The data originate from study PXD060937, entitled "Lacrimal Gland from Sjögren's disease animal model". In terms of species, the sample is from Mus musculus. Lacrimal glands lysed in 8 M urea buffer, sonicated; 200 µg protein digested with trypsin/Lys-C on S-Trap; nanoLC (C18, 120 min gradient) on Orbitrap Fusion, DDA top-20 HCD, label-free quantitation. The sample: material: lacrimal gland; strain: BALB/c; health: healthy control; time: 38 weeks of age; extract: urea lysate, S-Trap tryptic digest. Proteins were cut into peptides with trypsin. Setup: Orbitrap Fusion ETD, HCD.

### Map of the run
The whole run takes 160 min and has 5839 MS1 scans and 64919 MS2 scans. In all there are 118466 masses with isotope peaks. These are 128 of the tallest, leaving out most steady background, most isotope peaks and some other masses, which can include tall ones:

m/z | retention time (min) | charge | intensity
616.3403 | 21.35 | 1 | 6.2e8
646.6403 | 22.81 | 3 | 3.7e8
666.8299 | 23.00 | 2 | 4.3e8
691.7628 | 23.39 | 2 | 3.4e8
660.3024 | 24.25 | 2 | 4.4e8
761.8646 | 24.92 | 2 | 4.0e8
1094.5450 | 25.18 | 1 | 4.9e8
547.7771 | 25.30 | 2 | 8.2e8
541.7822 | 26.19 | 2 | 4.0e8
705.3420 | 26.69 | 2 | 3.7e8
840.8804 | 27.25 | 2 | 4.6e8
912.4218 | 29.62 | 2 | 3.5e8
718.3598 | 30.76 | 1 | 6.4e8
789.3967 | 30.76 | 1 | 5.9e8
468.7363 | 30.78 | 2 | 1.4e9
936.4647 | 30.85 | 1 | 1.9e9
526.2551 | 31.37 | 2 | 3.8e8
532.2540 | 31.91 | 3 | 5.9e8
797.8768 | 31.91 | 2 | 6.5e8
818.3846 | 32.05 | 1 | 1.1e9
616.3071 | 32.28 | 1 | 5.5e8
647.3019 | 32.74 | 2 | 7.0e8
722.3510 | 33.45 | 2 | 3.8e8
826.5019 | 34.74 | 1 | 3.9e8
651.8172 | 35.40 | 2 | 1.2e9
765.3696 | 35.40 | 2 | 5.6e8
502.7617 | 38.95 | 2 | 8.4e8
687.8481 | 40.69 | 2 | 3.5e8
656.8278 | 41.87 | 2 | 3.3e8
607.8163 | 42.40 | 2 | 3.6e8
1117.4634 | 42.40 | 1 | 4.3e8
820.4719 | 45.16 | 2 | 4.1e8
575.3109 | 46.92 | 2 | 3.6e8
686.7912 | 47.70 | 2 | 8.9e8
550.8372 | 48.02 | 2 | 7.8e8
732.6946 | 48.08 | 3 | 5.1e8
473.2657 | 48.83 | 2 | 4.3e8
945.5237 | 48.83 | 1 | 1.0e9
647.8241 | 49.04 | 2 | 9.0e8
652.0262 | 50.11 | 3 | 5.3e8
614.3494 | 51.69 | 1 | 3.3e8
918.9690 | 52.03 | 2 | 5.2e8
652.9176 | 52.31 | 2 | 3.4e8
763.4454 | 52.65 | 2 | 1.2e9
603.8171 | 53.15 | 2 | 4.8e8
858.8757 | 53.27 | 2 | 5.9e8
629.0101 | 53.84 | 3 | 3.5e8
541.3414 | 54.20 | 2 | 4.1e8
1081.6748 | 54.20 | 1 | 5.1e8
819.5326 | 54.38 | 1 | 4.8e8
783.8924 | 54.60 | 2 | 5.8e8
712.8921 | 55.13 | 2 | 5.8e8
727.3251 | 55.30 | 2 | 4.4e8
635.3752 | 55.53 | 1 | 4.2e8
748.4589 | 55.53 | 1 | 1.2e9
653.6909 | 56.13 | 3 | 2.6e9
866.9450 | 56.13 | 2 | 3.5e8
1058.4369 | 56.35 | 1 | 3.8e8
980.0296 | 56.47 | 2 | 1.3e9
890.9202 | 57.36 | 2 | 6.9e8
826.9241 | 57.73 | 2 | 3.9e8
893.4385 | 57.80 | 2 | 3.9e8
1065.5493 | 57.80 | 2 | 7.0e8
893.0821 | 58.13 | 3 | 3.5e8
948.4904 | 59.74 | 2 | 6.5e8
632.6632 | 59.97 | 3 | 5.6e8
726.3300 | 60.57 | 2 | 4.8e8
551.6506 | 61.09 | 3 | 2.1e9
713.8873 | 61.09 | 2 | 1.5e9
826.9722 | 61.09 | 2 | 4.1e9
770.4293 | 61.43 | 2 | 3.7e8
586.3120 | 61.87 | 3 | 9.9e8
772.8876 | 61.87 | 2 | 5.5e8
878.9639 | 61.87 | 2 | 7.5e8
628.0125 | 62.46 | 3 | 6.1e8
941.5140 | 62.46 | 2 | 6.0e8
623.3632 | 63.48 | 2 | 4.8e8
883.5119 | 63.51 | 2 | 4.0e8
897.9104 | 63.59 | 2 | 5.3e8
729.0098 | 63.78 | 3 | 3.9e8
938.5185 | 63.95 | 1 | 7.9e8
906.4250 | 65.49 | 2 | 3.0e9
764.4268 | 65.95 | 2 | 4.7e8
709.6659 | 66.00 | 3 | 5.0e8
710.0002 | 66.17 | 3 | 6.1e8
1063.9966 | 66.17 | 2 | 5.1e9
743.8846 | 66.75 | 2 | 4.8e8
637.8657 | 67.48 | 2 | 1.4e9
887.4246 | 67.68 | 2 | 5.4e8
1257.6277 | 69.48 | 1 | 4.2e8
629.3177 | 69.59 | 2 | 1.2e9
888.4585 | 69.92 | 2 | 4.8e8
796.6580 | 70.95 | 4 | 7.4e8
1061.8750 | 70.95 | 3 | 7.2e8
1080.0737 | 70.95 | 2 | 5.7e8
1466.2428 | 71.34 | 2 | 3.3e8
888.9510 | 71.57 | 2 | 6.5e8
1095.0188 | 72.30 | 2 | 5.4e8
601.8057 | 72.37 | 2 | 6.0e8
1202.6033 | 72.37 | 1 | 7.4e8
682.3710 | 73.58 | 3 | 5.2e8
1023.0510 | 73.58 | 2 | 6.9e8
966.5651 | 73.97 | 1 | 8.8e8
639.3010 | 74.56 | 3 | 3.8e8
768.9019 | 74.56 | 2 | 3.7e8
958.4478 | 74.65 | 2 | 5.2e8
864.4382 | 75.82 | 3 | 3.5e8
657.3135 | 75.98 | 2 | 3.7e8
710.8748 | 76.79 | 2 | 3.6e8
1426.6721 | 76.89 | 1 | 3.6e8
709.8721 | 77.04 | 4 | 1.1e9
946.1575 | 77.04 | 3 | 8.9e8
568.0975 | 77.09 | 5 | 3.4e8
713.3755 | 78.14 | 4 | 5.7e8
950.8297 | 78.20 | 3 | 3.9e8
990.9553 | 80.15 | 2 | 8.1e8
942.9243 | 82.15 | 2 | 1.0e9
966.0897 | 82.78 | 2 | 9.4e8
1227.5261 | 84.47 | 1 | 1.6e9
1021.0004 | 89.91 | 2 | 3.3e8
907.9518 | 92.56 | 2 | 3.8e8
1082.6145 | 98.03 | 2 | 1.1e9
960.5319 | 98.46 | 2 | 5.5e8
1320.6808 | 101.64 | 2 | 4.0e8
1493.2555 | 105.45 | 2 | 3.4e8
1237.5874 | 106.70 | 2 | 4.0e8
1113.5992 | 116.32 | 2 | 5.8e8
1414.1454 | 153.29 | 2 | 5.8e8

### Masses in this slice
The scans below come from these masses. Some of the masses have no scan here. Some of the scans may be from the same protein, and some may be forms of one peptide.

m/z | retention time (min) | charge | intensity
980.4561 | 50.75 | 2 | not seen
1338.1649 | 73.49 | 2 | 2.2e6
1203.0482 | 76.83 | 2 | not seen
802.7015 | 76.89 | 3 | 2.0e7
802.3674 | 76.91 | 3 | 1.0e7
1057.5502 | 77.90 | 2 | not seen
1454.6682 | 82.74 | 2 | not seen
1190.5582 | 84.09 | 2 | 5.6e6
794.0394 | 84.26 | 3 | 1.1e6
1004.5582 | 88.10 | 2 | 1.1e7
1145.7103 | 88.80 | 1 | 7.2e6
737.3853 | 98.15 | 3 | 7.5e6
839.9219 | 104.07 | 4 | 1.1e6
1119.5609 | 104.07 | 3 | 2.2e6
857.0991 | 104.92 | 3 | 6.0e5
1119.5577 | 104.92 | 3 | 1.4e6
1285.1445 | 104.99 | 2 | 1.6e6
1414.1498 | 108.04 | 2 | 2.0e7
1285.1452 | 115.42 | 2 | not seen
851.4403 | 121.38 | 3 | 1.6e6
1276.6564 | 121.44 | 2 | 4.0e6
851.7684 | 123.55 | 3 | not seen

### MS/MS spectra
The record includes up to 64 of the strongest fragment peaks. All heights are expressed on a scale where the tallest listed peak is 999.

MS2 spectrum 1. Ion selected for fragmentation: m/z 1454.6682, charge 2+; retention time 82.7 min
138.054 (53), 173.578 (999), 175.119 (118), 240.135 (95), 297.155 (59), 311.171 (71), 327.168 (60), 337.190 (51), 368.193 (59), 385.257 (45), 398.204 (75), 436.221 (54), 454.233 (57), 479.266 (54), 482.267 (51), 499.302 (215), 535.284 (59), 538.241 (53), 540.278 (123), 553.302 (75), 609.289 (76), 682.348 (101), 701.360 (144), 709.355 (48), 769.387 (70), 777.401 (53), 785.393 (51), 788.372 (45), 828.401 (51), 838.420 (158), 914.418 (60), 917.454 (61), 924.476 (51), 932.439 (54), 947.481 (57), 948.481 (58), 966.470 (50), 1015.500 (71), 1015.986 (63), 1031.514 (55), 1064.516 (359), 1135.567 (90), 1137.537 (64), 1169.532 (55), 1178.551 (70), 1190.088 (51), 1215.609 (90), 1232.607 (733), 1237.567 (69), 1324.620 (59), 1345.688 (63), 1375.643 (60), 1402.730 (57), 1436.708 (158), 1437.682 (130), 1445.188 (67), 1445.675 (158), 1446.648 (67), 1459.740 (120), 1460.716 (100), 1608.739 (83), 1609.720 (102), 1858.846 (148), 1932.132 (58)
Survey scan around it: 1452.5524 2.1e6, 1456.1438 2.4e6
Likeliest peptide: ELGATVESYVSYC[Methylthio]GGLPAPEHSDNPLR at M+1
Confidence in the match: 0.99
Source protein: Alpha-aminoadipic semialdehyde synthase, mitochondrial (Aass, Q99K67)
Labelled peaks: {"y1": 175.119, "y3": 385.257, "b5-18": 454.233, "y4-17": 482.267, "y4": 499.302, "b6-18": 553.302, "b7-18": 682.348, "y6": 701.360, "b8-18": 769.387, "y7": 838.420, "b9-18": 932.439, "b10-18": 1031.514, "y9": 1064.516, "y10": 1135.567, "y11": 1232.607, "y12": 1345.688, "y13": 1402.730, "p-18^2": 1445.188, "p-17^2": 1445.675, "y14": 1459.740, "y15": 1608.739, "y17": 1858.846}

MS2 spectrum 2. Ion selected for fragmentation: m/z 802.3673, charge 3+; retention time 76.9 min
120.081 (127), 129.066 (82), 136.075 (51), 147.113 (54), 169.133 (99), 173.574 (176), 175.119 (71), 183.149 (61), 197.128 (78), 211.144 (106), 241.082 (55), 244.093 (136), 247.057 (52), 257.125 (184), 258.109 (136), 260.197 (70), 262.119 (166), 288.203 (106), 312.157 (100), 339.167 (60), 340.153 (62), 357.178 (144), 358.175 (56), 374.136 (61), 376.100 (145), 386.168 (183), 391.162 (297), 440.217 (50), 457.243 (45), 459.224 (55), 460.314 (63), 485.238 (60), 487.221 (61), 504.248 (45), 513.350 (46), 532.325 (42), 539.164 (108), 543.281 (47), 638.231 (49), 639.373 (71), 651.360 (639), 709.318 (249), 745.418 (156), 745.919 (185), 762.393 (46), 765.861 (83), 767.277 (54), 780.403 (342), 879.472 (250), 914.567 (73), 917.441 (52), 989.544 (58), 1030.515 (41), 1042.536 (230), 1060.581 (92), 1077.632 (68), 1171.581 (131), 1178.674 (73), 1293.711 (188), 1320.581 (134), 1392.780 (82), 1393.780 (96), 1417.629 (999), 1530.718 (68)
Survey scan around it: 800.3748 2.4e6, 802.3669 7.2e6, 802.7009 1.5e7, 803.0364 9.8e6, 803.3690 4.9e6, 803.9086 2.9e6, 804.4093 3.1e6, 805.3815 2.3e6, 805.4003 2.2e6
Likeliest peptide: GAQEVFNELPC[Methylthio]EYVEPHELR
Confidence in the match: 0.99
Source protein: Alpha-aminoadipic semialdehyde synthase, mitochondrial (Aass, Q99K67)
Labelled peaks: {"immonium F": 120.081, "b2": 129.066, "immonium Y": 136.075, "y1": 175.119, "int NE": 244.093, "int PC[Methylthio]": 247.057, "b3": 257.125, "int QE": 258.109, "int FN": 262.119, "y2": 288.203, "int QEV-18": 339.167, "int QEV": 357.178, "a4": 358.175, "int PC[Methylthio]E": 376.100, "b4": 386.168, "int FNE": 391.162, "a5": 457.243, "b5": 485.238, "int QEVF": 504.248, "int PC[Methylthio]EY": 539.164, "int PC[Methylthio]EYV": 638.231, "y5": 651.360, "y11^2": 709.318, "y6-18": 762.393, "y12^2": 765.861, "int PC[Methylthio]EYVE": 767.277, "y6": 780.403, "y7": 879.472, "y8": 1042.536, "y9": 1171.581, "y10": 1320.581, "y11": 1417.629, "y12": 1530.718}
Another precursor seems to contribute: IPVDTYNNILTVLK, charge 2, m/z 801.96; its peaks: y1 147.113, b2 211.144, y2 260.197, y4 460.314, y8 914.567, b8 917.441, y9 1077.632, y11 1293.711, y12 1392.780

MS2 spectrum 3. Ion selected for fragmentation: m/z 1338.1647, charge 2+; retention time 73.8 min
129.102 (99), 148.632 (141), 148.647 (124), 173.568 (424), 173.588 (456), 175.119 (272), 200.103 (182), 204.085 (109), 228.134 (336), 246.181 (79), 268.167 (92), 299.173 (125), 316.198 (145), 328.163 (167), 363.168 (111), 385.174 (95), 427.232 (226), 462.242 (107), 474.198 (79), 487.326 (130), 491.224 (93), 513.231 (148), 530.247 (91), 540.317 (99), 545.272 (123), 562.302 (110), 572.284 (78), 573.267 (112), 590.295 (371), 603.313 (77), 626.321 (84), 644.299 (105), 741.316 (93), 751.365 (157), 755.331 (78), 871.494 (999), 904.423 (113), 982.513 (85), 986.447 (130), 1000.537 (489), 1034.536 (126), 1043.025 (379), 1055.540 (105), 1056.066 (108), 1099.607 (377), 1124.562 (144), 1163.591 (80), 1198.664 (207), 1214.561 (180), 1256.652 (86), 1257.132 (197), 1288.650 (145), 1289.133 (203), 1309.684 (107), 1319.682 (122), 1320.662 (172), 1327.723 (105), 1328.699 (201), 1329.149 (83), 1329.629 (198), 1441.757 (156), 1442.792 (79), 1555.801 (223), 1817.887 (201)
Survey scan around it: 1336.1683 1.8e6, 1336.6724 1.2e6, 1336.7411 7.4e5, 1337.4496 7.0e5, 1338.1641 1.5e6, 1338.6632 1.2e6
Likeliest peptide: VQAQYPGIC[Methylthio]INNEVVEPSAEQIVK at M+1
Confidence in the match: 0.99
Source protein: Histamine N-methyltransferase (Hnmt, Q91VF2)
Labelled peaks: {"y1-18": 129.102, "int QA": 200.103, "b2": 228.134, "y2": 246.181, "int PGI": 268.167, "b3": 299.173, "int QAQ": 328.163, "int AQY": 363.168, "int EPSA": 385.174, "b4": 427.232, "y4": 487.326, "int QAQY": 491.224, "int PSAEQ": 513.231, "int PGIC[Methylthio]I": 530.247, "a5": 562.302, "b5-18": 572.284, "b5-17": 573.267, "b5": 590.295, "int PSAEQI": 626.321, "y8": 871.494, "y9": 1000.537, "y19^2": 1043.025, "y10": 1099.607, "y20^2": 1124.562, "y11": 1198.664, "y12": 1327.723, "p-17^2": 1329.149, "b12-18": 1329.629, "y13": 1441.757, "y14": 1555.801, "y16": 1817.887}

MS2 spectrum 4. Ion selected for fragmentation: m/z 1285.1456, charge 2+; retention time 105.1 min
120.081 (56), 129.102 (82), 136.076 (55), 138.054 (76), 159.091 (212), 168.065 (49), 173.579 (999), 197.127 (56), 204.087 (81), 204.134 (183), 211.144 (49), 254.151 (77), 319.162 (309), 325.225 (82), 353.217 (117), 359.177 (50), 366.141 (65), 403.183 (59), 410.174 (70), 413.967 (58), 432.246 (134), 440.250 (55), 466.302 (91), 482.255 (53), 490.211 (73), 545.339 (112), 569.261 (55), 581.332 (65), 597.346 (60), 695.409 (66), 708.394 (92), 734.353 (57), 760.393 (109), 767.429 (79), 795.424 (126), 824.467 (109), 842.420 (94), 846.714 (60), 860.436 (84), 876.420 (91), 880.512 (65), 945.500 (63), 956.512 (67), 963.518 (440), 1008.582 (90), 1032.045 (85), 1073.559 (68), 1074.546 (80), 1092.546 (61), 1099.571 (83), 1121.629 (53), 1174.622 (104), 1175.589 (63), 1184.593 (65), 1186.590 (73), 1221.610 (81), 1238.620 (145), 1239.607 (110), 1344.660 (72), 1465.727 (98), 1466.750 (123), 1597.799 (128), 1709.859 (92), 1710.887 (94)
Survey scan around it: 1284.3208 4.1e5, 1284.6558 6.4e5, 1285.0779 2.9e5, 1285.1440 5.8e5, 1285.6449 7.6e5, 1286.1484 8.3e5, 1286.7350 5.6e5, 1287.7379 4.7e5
Likeliest peptide: FSWSPVGVLMNIM[Oxidation]QPASYLLN[Deamidated]GK
Confidence in the match: 0.90
Source protein: Alpha-aminoadipic semialdehyde synthase, mitochondrial (Aass, Q99K67)
Labelled peaks: {"immonium F": 120.081, "y1-18": 129.102, "immonium Y": 136.076, "immonium W": 159.091, "y2": 204.134, "int PVG": 254.151, "y3": 319.162, "int PVGV": 353.217, "int LMN": 359.177, "b3-18": 403.183, "y4": 432.246, "int PVGVL": 466.302, "b4-18": 490.211, "y5": 545.339, "int PVGVLM": 597.346, "y6": 708.394, "y7": 795.424, "b8-18": 842.420, "b8": 860.436, "y9-18": 945.500, "y9": 963.518, "y10-18": 1073.559, "y10-17": 1074.546, "y11": 1238.620, "y13": 1465.727, "y15": 1709.859}

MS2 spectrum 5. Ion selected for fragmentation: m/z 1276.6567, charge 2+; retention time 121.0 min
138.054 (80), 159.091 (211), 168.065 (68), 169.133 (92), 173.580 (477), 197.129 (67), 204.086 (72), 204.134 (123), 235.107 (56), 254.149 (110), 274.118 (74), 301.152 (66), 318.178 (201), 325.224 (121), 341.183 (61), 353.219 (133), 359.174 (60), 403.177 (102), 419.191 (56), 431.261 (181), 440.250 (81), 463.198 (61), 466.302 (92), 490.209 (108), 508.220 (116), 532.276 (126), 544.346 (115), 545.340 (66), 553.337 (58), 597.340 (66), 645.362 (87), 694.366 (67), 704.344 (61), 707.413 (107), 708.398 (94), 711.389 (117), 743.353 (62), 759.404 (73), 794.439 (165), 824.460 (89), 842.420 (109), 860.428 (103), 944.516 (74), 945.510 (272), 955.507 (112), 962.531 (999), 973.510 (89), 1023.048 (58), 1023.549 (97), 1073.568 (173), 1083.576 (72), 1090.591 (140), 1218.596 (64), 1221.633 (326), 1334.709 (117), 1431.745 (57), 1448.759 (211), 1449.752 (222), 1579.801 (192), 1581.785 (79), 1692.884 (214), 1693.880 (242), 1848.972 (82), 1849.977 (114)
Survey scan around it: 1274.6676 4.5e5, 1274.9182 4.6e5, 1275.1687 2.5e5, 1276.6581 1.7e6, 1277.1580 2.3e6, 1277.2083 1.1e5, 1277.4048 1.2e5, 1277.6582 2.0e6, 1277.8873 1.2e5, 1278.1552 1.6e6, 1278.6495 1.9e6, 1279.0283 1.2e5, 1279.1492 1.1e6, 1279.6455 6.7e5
Against scan 4, the neutral mass is about 16.98 Da lighter. Recurring here: scan 4's b8 and y2. Moved by the same mass: that scan's y11 to 1221.633, y13 to 1448.759, y15 to 1692.884.
Likeliest peptide: FSWSPVGVLMNIMQPASYLLNGK
Confidence in the match: 0.99
Source protein: Alpha-aminoadipic semialdehyde synthase, mitochondrial (Aass, Q99K67)
Labelled peaks: {"immonium W": 159.091, "int PV-28": 169.133, "int PV": 197.129, "y2": 204.134, "b2": 235.107, "int PVG": 254.149, "int SW": 274.118, "y3-17": 301.152, "y3": 318.178, "int SPVG": 341.183, "int PVGV": 353.219, "int LMN": 359.174, "b3-18": 403.177, "int PASY": 419.191, "y4": 431.261, "int PVGVL": 466.302, "b4-18": 490.209, "b4": 508.220, "int PASYL": 532.276, "y5": 544.346, "int PVGVLM": 597.340, "int PASYLL": 645.362, "b6": 704.344, "y6": 707.413, "b7-18": 743.353, "y7": 794.439, "b8-18": 842.420, "b8": 860.428, "y9-18": 944.516, "y9-17": 945.510, "b9-18": 955.507, "y9": 962.531, "b9": 973.510, "y19^2": 1023.048, "y19^2+i": 1023.549, "y10-17": 1073.568, "y10": 1090.591, "b11": 1218.596, "y11": 1221.633, "y12": 1334.709, "y13-17": 1431.745, "y13": 1448.759, "y13+i": 1449.752, "y14": 1579.801, "y15": 1692.884, "y15+i": 1693.880, "y17": 1848.972, "y17+i": 1849.977}

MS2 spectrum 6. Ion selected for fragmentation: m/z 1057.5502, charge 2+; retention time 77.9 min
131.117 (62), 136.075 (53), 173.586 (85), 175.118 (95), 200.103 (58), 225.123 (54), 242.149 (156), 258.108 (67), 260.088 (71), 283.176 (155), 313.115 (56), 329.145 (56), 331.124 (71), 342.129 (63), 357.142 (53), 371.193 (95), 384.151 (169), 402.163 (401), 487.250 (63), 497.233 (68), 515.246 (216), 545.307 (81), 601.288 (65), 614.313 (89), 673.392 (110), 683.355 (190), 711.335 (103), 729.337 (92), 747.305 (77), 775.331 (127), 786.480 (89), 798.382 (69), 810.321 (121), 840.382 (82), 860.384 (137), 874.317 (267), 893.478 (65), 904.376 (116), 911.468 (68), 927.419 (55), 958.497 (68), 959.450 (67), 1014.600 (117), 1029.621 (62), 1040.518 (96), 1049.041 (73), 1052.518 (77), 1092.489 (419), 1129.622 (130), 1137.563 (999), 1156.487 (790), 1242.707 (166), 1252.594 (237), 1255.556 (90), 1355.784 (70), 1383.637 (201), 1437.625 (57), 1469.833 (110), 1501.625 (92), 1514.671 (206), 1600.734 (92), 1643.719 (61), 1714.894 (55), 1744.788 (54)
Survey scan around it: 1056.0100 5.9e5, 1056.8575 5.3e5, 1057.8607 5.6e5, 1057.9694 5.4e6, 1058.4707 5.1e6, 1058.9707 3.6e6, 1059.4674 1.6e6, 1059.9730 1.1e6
Likeliest peptide: AQEANMNLLDEVLKQEIR
Confidence in the match: 0.90
Source protein: Alpha-aminoadipic semialdehyde synthase, mitochondrial (Aass, Q99K67)
Labelled peaks: {"y1": 175.118, "b2": 200.103, "b3": 329.145, "y4": 545.307, "y5": 673.392, "y6": 786.480, "y15^2": 893.478, "y8": 1014.600, "p-17^2": 1049.041, "y9": 1129.622, "y10": 1242.707, "y11": 1355.784, "y12": 1469.833, "y14": 1714.894}

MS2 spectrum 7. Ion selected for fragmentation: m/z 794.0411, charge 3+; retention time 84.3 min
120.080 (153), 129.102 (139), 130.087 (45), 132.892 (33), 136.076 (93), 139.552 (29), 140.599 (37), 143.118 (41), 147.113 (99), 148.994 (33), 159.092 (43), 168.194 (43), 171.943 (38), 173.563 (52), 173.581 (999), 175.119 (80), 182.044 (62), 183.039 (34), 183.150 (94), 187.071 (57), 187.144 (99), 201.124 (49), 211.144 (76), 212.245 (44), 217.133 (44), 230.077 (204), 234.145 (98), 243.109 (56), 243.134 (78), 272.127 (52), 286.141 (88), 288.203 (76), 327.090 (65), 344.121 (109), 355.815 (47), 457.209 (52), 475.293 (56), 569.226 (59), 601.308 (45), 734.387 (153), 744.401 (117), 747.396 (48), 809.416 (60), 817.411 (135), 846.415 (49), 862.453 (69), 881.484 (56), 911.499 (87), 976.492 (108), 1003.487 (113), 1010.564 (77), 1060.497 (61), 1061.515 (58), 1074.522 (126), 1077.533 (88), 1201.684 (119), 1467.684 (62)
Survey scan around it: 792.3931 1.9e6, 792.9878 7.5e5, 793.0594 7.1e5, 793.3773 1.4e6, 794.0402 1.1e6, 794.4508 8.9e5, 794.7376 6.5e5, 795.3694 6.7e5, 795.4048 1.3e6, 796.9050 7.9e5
Likeliest peptide: DNNIEITLGSDMTNQMQQLSK
Confidence in the match: 0.99
Source protein: Alpha-aminoadipic semialdehyde synthase, mitochondrial (Aass, Q99K67)
Labelled peaks: {"y1-18": 129.102, "y1-17": 130.087, "y1": 147.113, "b2": 230.077, "y2": 234.145, "b3-17": 327.090, "b3": 344.121, "b4": 457.209, "y4": 475.293, "b5-17": 569.226, "y6": 734.387, "y7": 862.453, "y8": 976.492, "y9-17": 1060.497, "y9": 1077.533, "y13": 1467.684}

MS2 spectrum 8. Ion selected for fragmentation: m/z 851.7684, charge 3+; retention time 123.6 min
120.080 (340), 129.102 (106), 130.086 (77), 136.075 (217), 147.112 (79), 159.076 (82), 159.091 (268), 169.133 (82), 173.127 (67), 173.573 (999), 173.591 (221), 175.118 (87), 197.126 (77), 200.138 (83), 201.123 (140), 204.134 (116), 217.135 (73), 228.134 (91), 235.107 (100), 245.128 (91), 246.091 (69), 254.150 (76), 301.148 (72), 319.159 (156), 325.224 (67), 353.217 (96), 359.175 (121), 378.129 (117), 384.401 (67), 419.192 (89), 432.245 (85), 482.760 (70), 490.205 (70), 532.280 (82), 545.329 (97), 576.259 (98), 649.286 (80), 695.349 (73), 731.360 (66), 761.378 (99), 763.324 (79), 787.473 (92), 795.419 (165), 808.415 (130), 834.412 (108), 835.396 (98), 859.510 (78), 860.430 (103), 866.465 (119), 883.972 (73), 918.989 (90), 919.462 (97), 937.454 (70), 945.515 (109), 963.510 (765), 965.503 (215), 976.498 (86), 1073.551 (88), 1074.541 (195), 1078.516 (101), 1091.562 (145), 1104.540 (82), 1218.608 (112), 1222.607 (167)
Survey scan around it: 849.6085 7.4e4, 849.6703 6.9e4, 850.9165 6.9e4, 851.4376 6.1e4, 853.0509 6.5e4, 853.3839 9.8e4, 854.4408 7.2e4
Compared with scan 5, the neutral mass is about 0.98 Da heavier. Shared peaks include scan 5's b2, b8, b11 and y2. Shifted by that mass: that scan's y3 to 319.159, y4 to 432.245, y5 to 545.329, y7 to 795.419, y9 to 963.510.
Likeliest peptide: FSWSPVGVLMNIMQPASYLLN[Deamidated]GK
Confidence in the match: 0.99
Source protein: Alpha-aminoadipic semialdehyde synthase, mitochondrial (Aass, Q99K67)
Labelled peaks: {"immonium F": 120.080, "y1-18": 129.102, "y1-17": 130.086, "immonium Y": 136.075, "y1": 147.112, "int AS": 159.076, "immonium W": 159.091, "int PV-28": 169.133, "int PV": 197.126, "int NI-28": 200.138, "y2": 204.134, "int NI": 228.134, "b2": 235.107, "int MN": 246.091, "int PVG": 254.150, "y3-18": 301.148, "y3": 319.159, "int PVGV": 353.217, "int LMN": 359.175, "int PASY": 419.192, "y4": 432.245, "b4-18": 490.205, "y5": 545.329, "y7": 795.419, "b8": 860.430, "y8": 866.465, "y9-18": 945.515, "y9": 963.510, "y10-18": 1073.551, "y10-17": 1074.541, "y10": 1091.562, "b10": 1104.540, "b11": 1218.608, "y11": 1222.607}

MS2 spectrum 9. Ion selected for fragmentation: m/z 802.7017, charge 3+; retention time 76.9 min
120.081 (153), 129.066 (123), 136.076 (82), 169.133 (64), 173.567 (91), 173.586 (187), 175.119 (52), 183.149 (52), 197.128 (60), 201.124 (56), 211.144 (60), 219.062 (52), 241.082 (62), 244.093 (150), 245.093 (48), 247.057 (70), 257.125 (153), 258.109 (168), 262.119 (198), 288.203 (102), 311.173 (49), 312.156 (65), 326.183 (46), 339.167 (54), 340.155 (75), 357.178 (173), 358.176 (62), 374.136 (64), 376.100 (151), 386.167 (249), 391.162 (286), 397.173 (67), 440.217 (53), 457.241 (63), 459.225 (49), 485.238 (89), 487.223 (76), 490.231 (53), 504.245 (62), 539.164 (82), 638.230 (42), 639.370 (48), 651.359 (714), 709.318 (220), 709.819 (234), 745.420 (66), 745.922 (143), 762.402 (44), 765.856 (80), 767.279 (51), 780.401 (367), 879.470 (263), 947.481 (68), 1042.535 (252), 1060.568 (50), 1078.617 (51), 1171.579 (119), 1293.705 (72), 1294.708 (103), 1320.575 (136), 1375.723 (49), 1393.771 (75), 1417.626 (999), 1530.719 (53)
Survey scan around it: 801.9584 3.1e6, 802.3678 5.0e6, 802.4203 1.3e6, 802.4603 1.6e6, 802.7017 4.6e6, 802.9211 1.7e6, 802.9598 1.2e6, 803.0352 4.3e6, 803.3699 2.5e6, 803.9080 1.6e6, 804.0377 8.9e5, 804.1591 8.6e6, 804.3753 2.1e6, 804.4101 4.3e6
Likeliest peptide: GAQEVFNELPC[Methylthio]EYVEPHELR at M+1
Confidence in the match: 0.99
Source protein: Alpha-aminoadipic semialdehyde synthase, mitochondrial (Aass, Q99K67)
Labelled peaks: {"immonium F": 120.081, "b2": 129.066, "immonium Y": 136.076, "y1": 175.119, "int LP-28": 183.149, "int LP": 211.144, "int PC[Methylthio]-28": 219.062, "int NE": 244.093, "int PC[Methylthio]": 247.057, "b3": 257.125, "int QE": 258.109, "int FN": 262.119, "y2": 288.203, "y5^2": 326.183, "int QEV-18": 339.167, "int QEV": 357.178, "a4": 358.176, "int PC[Methylthio]E": 376.100, "b4": 386.167, "int FNE": 391.162, "a5": 457.241, "b5": 485.238, "int EVFN": 490.231, "int QEVF": 504.245, "int PC[Methylthio]EY": 539.164, "int PC[Methylthio]EYV": 638.230, "y5": 651.359, "y11^2": 709.318, "y11^2+i": 709.819, "y12^2": 765.856, "int PC[Methylthio]EYVE": 767.279, "y6": 780.401, "y7": 879.470, "y8": 1042.535, "y9": 1171.579, "y10": 1320.575, "y11": 1417.626, "y12": 1530.719}

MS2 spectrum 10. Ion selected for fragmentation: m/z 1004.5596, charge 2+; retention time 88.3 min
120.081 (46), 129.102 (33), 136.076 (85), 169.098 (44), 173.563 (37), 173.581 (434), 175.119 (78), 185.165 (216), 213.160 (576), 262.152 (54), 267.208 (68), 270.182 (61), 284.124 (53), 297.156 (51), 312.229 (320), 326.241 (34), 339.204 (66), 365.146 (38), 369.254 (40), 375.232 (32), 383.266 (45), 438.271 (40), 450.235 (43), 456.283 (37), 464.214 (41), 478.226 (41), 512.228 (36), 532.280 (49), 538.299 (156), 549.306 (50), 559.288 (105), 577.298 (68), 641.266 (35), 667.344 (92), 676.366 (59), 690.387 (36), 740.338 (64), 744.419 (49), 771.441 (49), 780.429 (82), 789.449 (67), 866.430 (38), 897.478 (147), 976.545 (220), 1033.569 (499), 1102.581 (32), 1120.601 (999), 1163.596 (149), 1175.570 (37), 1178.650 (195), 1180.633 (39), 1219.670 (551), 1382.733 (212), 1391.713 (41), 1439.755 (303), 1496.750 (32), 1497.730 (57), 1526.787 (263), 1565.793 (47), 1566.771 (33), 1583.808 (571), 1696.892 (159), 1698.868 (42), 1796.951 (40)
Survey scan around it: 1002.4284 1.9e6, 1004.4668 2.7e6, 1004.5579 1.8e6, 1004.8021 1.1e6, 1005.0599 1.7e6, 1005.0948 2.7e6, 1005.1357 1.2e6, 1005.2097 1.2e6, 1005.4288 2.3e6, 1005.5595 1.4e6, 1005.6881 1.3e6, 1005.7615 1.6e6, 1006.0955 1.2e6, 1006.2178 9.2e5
Likeliest peptide: VLVLGSGYVSGPVLEYLSR
Confidence in the match: 0.99
Source protein: Alpha-aminoadipic semialdehyde synthase, mitochondrial (Aass, Q99K67)
Labelled peaks: {"immonium Y": 136.076, "y1": 175.119, "a2": 185.165, "b2": 213.160, "y2": 262.152, "int VLG": 270.182, "b3": 312.229, "int GSGY": 365.146, "y3": 375.232, "int LVLG": 383.266, "y4": 538.299, "y5": 667.344, "b8-18": 771.441, "y6": 780.429, "b8": 789.449, "y8": 976.545, "y9": 1033.569, "y10-18": 1102.581, "y10": 1120.601, "y11": 1219.670, "y12": 1382.733, "y13": 1439.755, "y14": 1526.787, "y15-18": 1565.793, "y15-17": 1566.771, "y15": 1583.808, "y16": 1696.892}

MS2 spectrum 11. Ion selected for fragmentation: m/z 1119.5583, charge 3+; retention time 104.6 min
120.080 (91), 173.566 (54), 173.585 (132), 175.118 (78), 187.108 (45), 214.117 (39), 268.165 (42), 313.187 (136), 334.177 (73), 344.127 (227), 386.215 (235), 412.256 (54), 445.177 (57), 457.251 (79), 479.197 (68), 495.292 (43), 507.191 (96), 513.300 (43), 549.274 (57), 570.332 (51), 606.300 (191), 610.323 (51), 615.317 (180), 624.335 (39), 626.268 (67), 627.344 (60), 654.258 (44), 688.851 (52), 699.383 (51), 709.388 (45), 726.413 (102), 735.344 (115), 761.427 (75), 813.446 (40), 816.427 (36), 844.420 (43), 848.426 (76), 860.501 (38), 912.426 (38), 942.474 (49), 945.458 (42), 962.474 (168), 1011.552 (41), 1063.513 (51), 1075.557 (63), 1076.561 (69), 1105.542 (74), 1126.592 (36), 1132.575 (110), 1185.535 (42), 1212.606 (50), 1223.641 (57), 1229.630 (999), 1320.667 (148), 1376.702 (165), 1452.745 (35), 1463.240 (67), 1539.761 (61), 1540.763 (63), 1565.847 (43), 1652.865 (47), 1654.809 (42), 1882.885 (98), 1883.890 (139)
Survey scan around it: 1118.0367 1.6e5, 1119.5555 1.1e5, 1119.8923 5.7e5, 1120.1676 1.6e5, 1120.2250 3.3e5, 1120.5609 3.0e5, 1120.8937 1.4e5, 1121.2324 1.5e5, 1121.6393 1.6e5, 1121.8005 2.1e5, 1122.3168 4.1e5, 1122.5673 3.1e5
Likeliest peptide: VVNVTGGVSFLNSVTPMDYFPGLNLEGYPNR
Confidence in the match: 0.99
Source protein: Alpha-aminoadipic semialdehyde synthase, mitochondrial (Aass, Q99K67)
Labelled peaks: {"immonium F": 120.080, "y1": 175.118, "int VS": 187.108, "int VN": 214.117, "int PGL": 268.165, "b3": 313.187, "int VSF": 334.177, "int PMD": 344.127, "y3": 386.215, "b4": 412.256, "int TPMD": 445.177, "b5-18": 495.292, "int PMDY": 507.191, "b5": 513.300, "y4": 549.274, "b6": 570.332, "y5": 606.300, "b7-17": 610.323, "y11^2": 615.317, "int PGLNLE": 624.335, "b7": 627.344, "int PMDYF": 654.258, "y12^2": 688.851, "b8-17": 709.388, "b8": 726.413, "y6": 735.344, "b9": 813.446, "y7": 848.426, "y8": 962.474, "y9": 1075.557, "y9+i": 1076.561, "y10": 1132.575, "y11-17": 1212.606, "y11": 1229.630, "y12": 1376.702, "y13": 1539.761, "y13+i": 1540.763, "y14": 1654.809, "y16": 1882.885, "y16+i": 1883.890}

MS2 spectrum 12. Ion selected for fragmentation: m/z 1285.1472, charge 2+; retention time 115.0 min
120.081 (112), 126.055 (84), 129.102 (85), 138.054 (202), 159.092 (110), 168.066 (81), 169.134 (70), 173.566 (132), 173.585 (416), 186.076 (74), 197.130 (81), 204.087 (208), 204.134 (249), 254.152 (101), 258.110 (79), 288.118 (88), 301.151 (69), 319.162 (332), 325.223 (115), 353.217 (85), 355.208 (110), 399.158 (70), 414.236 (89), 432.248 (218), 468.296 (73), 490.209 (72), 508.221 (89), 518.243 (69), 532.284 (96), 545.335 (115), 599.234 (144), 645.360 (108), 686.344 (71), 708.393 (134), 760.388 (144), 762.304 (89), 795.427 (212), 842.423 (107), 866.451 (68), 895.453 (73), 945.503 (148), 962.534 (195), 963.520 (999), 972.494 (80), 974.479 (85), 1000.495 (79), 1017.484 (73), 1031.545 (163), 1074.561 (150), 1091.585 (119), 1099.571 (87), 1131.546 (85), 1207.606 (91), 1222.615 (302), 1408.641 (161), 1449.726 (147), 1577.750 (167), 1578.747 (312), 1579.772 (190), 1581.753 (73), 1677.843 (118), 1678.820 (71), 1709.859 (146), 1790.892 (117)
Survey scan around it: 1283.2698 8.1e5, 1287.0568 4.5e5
The same precursor as scan 4, but 10 min later. A modification may sit on another residue here, which would move the fragments between the two sites. Recurring here: scan 4's y2, y3, y4, y5, y6, y7, y9 and y15.
Likeliest peptide: FSWSPVGVLM[Oxidation]NIMQPASYLLN[Deamidated]GK
Confidence in the match: 0.99
Source protein: Alpha-aminoadipic semialdehyde synthase, mitochondrial (Aass, Q99K67)
Labelled peaks: {"immonium F": 120.081, "y1-18": 129.102, "immonium W": 159.092, "int PV-28": 169.134, "int PV": 197.130, "y2": 204.134, "int PVG": 254.152, "y3-18": 301.151, "y3": 319.162, "int PVGV": 353.217, "y4-18": 414.236, "y4": 432.248, "b4-18": 490.209, "b4": 508.221, "y5": 545.335, "int PASYLL": 645.360, "y6": 708.393, "y7": 795.427, "b8-18": 842.423, "y8": 866.451, "y9-18": 945.503, "y9": 963.520, "y19^2": 1031.545, "y10-17": 1074.561, "y10": 1091.585, "y11": 1222.615, "y13": 1449.726, "y14-18": 1578.747, "y14-17": 1579.772, "y15": 1709.859, "y16-18": 1790.892}

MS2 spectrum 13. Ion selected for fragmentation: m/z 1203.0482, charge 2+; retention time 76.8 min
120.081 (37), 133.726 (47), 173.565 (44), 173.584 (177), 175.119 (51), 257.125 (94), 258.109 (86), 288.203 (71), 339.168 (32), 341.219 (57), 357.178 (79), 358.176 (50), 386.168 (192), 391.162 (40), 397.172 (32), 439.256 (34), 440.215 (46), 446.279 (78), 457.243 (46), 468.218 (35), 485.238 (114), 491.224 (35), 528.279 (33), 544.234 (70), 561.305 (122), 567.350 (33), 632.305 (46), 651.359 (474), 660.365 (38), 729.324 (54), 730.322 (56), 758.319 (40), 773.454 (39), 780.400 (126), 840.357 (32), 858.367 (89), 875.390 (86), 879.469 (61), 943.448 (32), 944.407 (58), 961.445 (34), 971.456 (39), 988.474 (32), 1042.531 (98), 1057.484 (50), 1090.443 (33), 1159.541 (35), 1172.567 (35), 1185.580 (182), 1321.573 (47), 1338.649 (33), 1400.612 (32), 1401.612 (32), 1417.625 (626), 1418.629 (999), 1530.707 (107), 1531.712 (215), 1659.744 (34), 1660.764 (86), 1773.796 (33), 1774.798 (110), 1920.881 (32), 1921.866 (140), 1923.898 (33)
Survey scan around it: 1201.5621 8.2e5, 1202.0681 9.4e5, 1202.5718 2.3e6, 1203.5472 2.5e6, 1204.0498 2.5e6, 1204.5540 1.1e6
The same neutral mass as scan 2, in a different charge state and at about the same time. Recurring here: that scan's y1, y2, y5, y6, y7, y8, y11 and y12.
Likeliest peptide: GAQEVFNELPC[Methylthio]EYVEPHELR
Confidence in the match: 0.99
Source protein: Alpha-aminoadipic semialdehyde synthase, mitochondrial (Aass, Q99K67)
Labelled peaks: {"immonium F": 120.081, "y1": 175.119, "b3": 257.125, "int QE": 258.109, "y2": 288.203, "int QEV-18": 339.168, "int QEV": 357.178, "b4": 386.168, "int FNE": 391.162, "a5": 457.243, "b5": 485.238, "b6": 632.305, "y5": 651.359, "b7-17": 729.324, "y6": 780.400, "b8-17": 858.367, "b8": 875.390, "y7": 879.469, "b9-17": 971.456, "b9": 988.474, "y8": 1042.531, "y11": 1417.625, "y11+i": 1418.629, "y12": 1530.707, "y13": 1659.744, "y14": 1773.796}

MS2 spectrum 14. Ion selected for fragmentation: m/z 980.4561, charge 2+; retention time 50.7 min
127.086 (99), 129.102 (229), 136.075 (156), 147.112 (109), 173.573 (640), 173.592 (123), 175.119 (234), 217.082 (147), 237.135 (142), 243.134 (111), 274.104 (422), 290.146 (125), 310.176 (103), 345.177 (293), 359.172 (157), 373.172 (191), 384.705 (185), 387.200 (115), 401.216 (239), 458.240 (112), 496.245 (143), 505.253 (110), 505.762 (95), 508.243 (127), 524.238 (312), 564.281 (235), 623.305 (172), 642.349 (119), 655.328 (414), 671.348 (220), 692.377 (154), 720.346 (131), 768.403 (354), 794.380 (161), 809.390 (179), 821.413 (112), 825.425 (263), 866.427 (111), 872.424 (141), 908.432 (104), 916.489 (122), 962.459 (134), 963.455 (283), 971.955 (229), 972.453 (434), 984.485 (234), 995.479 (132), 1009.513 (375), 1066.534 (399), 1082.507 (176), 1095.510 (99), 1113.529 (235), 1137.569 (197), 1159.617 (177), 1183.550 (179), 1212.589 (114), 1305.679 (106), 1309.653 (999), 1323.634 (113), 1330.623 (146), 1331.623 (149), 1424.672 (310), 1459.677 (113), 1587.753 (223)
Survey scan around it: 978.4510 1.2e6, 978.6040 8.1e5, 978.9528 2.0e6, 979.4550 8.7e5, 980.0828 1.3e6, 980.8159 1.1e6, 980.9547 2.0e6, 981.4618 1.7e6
Likeliest peptide: TDGVYDPVEYEKYPER
Confidence in the match: 0.99
Source protein: Alpha-aminoadipic semialdehyde synthase, mitochondrial (Aass, Q99K67)
Labelled peaks: {"immonium Y": 136.075, "y1": 175.119, "b2": 217.082, "b3": 274.104, "a4": 345.177, "b4": 373.172, "y3": 401.216, "y4": 564.281, "y10^2": 655.328, "y5": 692.377, "y12^2": 794.380, "y6": 821.413, "y14^2": 872.424, "p-17^2": 971.955, "p-17^2+i": 972.453, "y7": 984.485, "y8-18": 1095.510, "y8": 1113.529, "y9": 1212.589, "y10": 1309.653, "y11": 1424.672, "y12": 1587.753}

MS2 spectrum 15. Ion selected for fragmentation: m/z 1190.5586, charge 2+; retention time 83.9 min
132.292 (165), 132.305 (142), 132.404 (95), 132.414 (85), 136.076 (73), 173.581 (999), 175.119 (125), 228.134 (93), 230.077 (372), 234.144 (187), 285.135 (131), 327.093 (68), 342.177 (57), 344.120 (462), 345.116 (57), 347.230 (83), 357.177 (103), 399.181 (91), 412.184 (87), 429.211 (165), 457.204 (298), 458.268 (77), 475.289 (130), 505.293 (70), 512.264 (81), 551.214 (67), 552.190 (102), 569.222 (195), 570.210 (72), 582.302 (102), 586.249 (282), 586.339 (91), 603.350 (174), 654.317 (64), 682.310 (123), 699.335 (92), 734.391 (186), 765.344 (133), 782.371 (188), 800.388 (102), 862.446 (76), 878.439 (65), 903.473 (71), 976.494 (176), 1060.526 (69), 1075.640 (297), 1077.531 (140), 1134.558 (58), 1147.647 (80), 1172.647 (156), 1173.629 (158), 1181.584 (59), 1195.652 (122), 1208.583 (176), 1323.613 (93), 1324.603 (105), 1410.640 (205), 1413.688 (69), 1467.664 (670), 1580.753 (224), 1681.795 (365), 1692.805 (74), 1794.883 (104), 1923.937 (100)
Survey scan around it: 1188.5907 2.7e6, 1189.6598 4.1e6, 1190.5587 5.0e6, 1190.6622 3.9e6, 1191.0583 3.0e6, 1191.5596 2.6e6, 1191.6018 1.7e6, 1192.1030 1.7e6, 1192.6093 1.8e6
The same neutral mass as scan 7, in a different charge state and at about the same time. Shared peaks include that scan's b4, y2, y4, y6, y7, y8, y9 and y13.
Likeliest peptide: DNNIEITLGSDMTNQMQQLSK
Confidence in the match: 0.99
Source protein: Alpha-aminoadipic semialdehyde synthase, mitochondrial (Aass, Q99K67)
Labelled peaks: {"int NI": 228.134, "b2": 230.077, "y2": 234.144, "b3-17": 327.093, "int NNI": 342.177, "b3": 344.120, "y3": 347.230, "int NIE": 357.177, "a4": 429.211, "b4": 457.204, "y4-17": 458.268, "y4": 475.289, "b5-17": 569.222, "b5": 586.249, "y5": 603.350, "b6-17": 682.310, "b6": 699.335, "y6": 734.391, "b7-18": 782.371, "b7": 800.388, "y7": 862.446, "y8": 976.494, "y9-17": 1060.526, "y9": 1077.531, "y10": 1208.583, "y11": 1323.613, "y12": 1410.640, "y13": 1467.664, "y14": 1580.753, "y15": 1681.795, "y16": 1794.883, "y17": 1923.937}

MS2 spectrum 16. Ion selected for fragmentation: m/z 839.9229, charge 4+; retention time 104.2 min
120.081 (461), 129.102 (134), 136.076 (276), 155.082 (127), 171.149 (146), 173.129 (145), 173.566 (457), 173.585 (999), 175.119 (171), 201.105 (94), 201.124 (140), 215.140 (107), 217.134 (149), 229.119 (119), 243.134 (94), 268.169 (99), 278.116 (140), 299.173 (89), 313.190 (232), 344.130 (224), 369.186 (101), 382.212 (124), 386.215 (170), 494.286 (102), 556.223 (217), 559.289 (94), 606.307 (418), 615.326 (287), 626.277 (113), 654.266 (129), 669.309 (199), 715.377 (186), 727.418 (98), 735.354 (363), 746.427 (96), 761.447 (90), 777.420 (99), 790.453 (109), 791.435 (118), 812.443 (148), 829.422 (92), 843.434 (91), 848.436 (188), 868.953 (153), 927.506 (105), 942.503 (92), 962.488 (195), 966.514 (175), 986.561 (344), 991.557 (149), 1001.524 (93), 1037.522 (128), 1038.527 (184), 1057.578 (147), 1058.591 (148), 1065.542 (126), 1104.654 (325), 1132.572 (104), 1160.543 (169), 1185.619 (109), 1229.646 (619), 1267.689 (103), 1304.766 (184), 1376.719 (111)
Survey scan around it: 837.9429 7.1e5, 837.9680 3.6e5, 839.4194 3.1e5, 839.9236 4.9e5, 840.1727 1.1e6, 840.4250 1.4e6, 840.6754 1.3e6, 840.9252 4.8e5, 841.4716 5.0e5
The same neutral mass as scan 11, at another charge and at about the same time. Recurring here: that scan's y5, y6, y7, y8, y10, y11, y11^2 and y12.
Likeliest peptide: VVNVTGGVSFLNSVTPMDYFPGLNLEGYPNR
Confidence in the match: 0.90
Source protein: Alpha-aminoadipic semialdehyde synthase, mitochondrial (Aass, Q99K67)
Labelled peaks: {"immonium F": 120.081, "immonium Y": 136.076, "a2": 171.149, "y1": 175.119, "int PGL": 268.169, "b3": 313.190, "int PMD": 344.130, "y3-17": 369.186, "int PGLN": 382.212, "y3": 386.215, "y5": 606.307, "y11^2": 615.326, "int PMDYF": 654.266, "y6": 735.354, "y7": 848.436, "b10-18": 942.503, "y8": 962.488, "y9-18": 1057.578, "y10": 1132.572, "y11": 1229.646, "y12": 1376.719}

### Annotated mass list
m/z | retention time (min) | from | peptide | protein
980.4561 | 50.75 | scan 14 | TDGVYDPVEYEKYPER | Aass
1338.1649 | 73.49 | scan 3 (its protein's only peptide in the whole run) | VQAQYPGIC[Methylthio]INNEVVEPSAEQIVK at M+1 | Hnmt (rests on one peptide)
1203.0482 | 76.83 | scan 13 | GAQEVFNELPC[Methylthio]EYVEPHELR | Aass
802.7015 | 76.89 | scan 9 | GAQEVFNELPC[Methylthio]EYVEPHELR at M+1 | Aass
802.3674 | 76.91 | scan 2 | GAQEVFNELPC[Methylthio]EYVEPHELR | Aass
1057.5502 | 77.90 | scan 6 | AQEANMNLLDEVLKQEIR | Aass
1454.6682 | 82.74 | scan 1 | ELGATVESYVSYC[Methylthio]GGLPAPEHSDNPLR at M+1 | Aass
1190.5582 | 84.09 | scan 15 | DNNIEITLGSDMTNQMQQLSK | Aass
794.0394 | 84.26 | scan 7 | DNNIEITLGSDMTNQMQQLSK | Aass
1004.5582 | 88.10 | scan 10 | VLVLGSGYVSGPVLEYLSR | Aass
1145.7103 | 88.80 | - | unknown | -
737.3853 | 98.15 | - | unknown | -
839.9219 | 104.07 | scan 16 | VVNVTGGVSFLNSVTPMDYFPGLNLEGYPNR | Aass
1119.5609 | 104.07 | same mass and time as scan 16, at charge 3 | VVNVTGGVSFLNSVTPMDYFPGLNLEGYPNR | Aass
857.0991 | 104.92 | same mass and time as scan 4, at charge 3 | FSWSPVGVLMNIM[Oxidation]QPASYLLN[Deamidated]GK | Aass
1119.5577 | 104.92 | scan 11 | VVNVTGGVSFLNSVTPMDYFPGLNLEGYPNR | Aass
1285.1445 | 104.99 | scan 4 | FSWSPVGVLMNIM[Oxidation]QPASYLLN[Deamidated]GK | Aass
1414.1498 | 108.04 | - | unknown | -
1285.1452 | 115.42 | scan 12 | FSWSPVGVLM[Oxidation]NIMQPASYLLN[Deamidated]GK | Aass
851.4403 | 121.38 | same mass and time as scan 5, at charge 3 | FSWSPVGVLMNIMQPASYLLNGK | Aass
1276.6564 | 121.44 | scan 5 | FSWSPVGVLMNIMQPASYLLNGK | Aass
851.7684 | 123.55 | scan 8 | FSWSPVGVLMNIMQPASYLLN[Deamidated]GK | Aass

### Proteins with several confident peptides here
- Scans 1, 2, 4, 5, 6, 7, 8, 9, 10, 11, 12, 13, 14, 15 and 16: 8 peptides of Alpha-aminoadipic semialdehyde synthase, mitochondrial (Aass, Q99K67). These scans cover residues 115-132, 230-249, 275-290, 483-522, 621-647 and 650-703 of its 926 residues.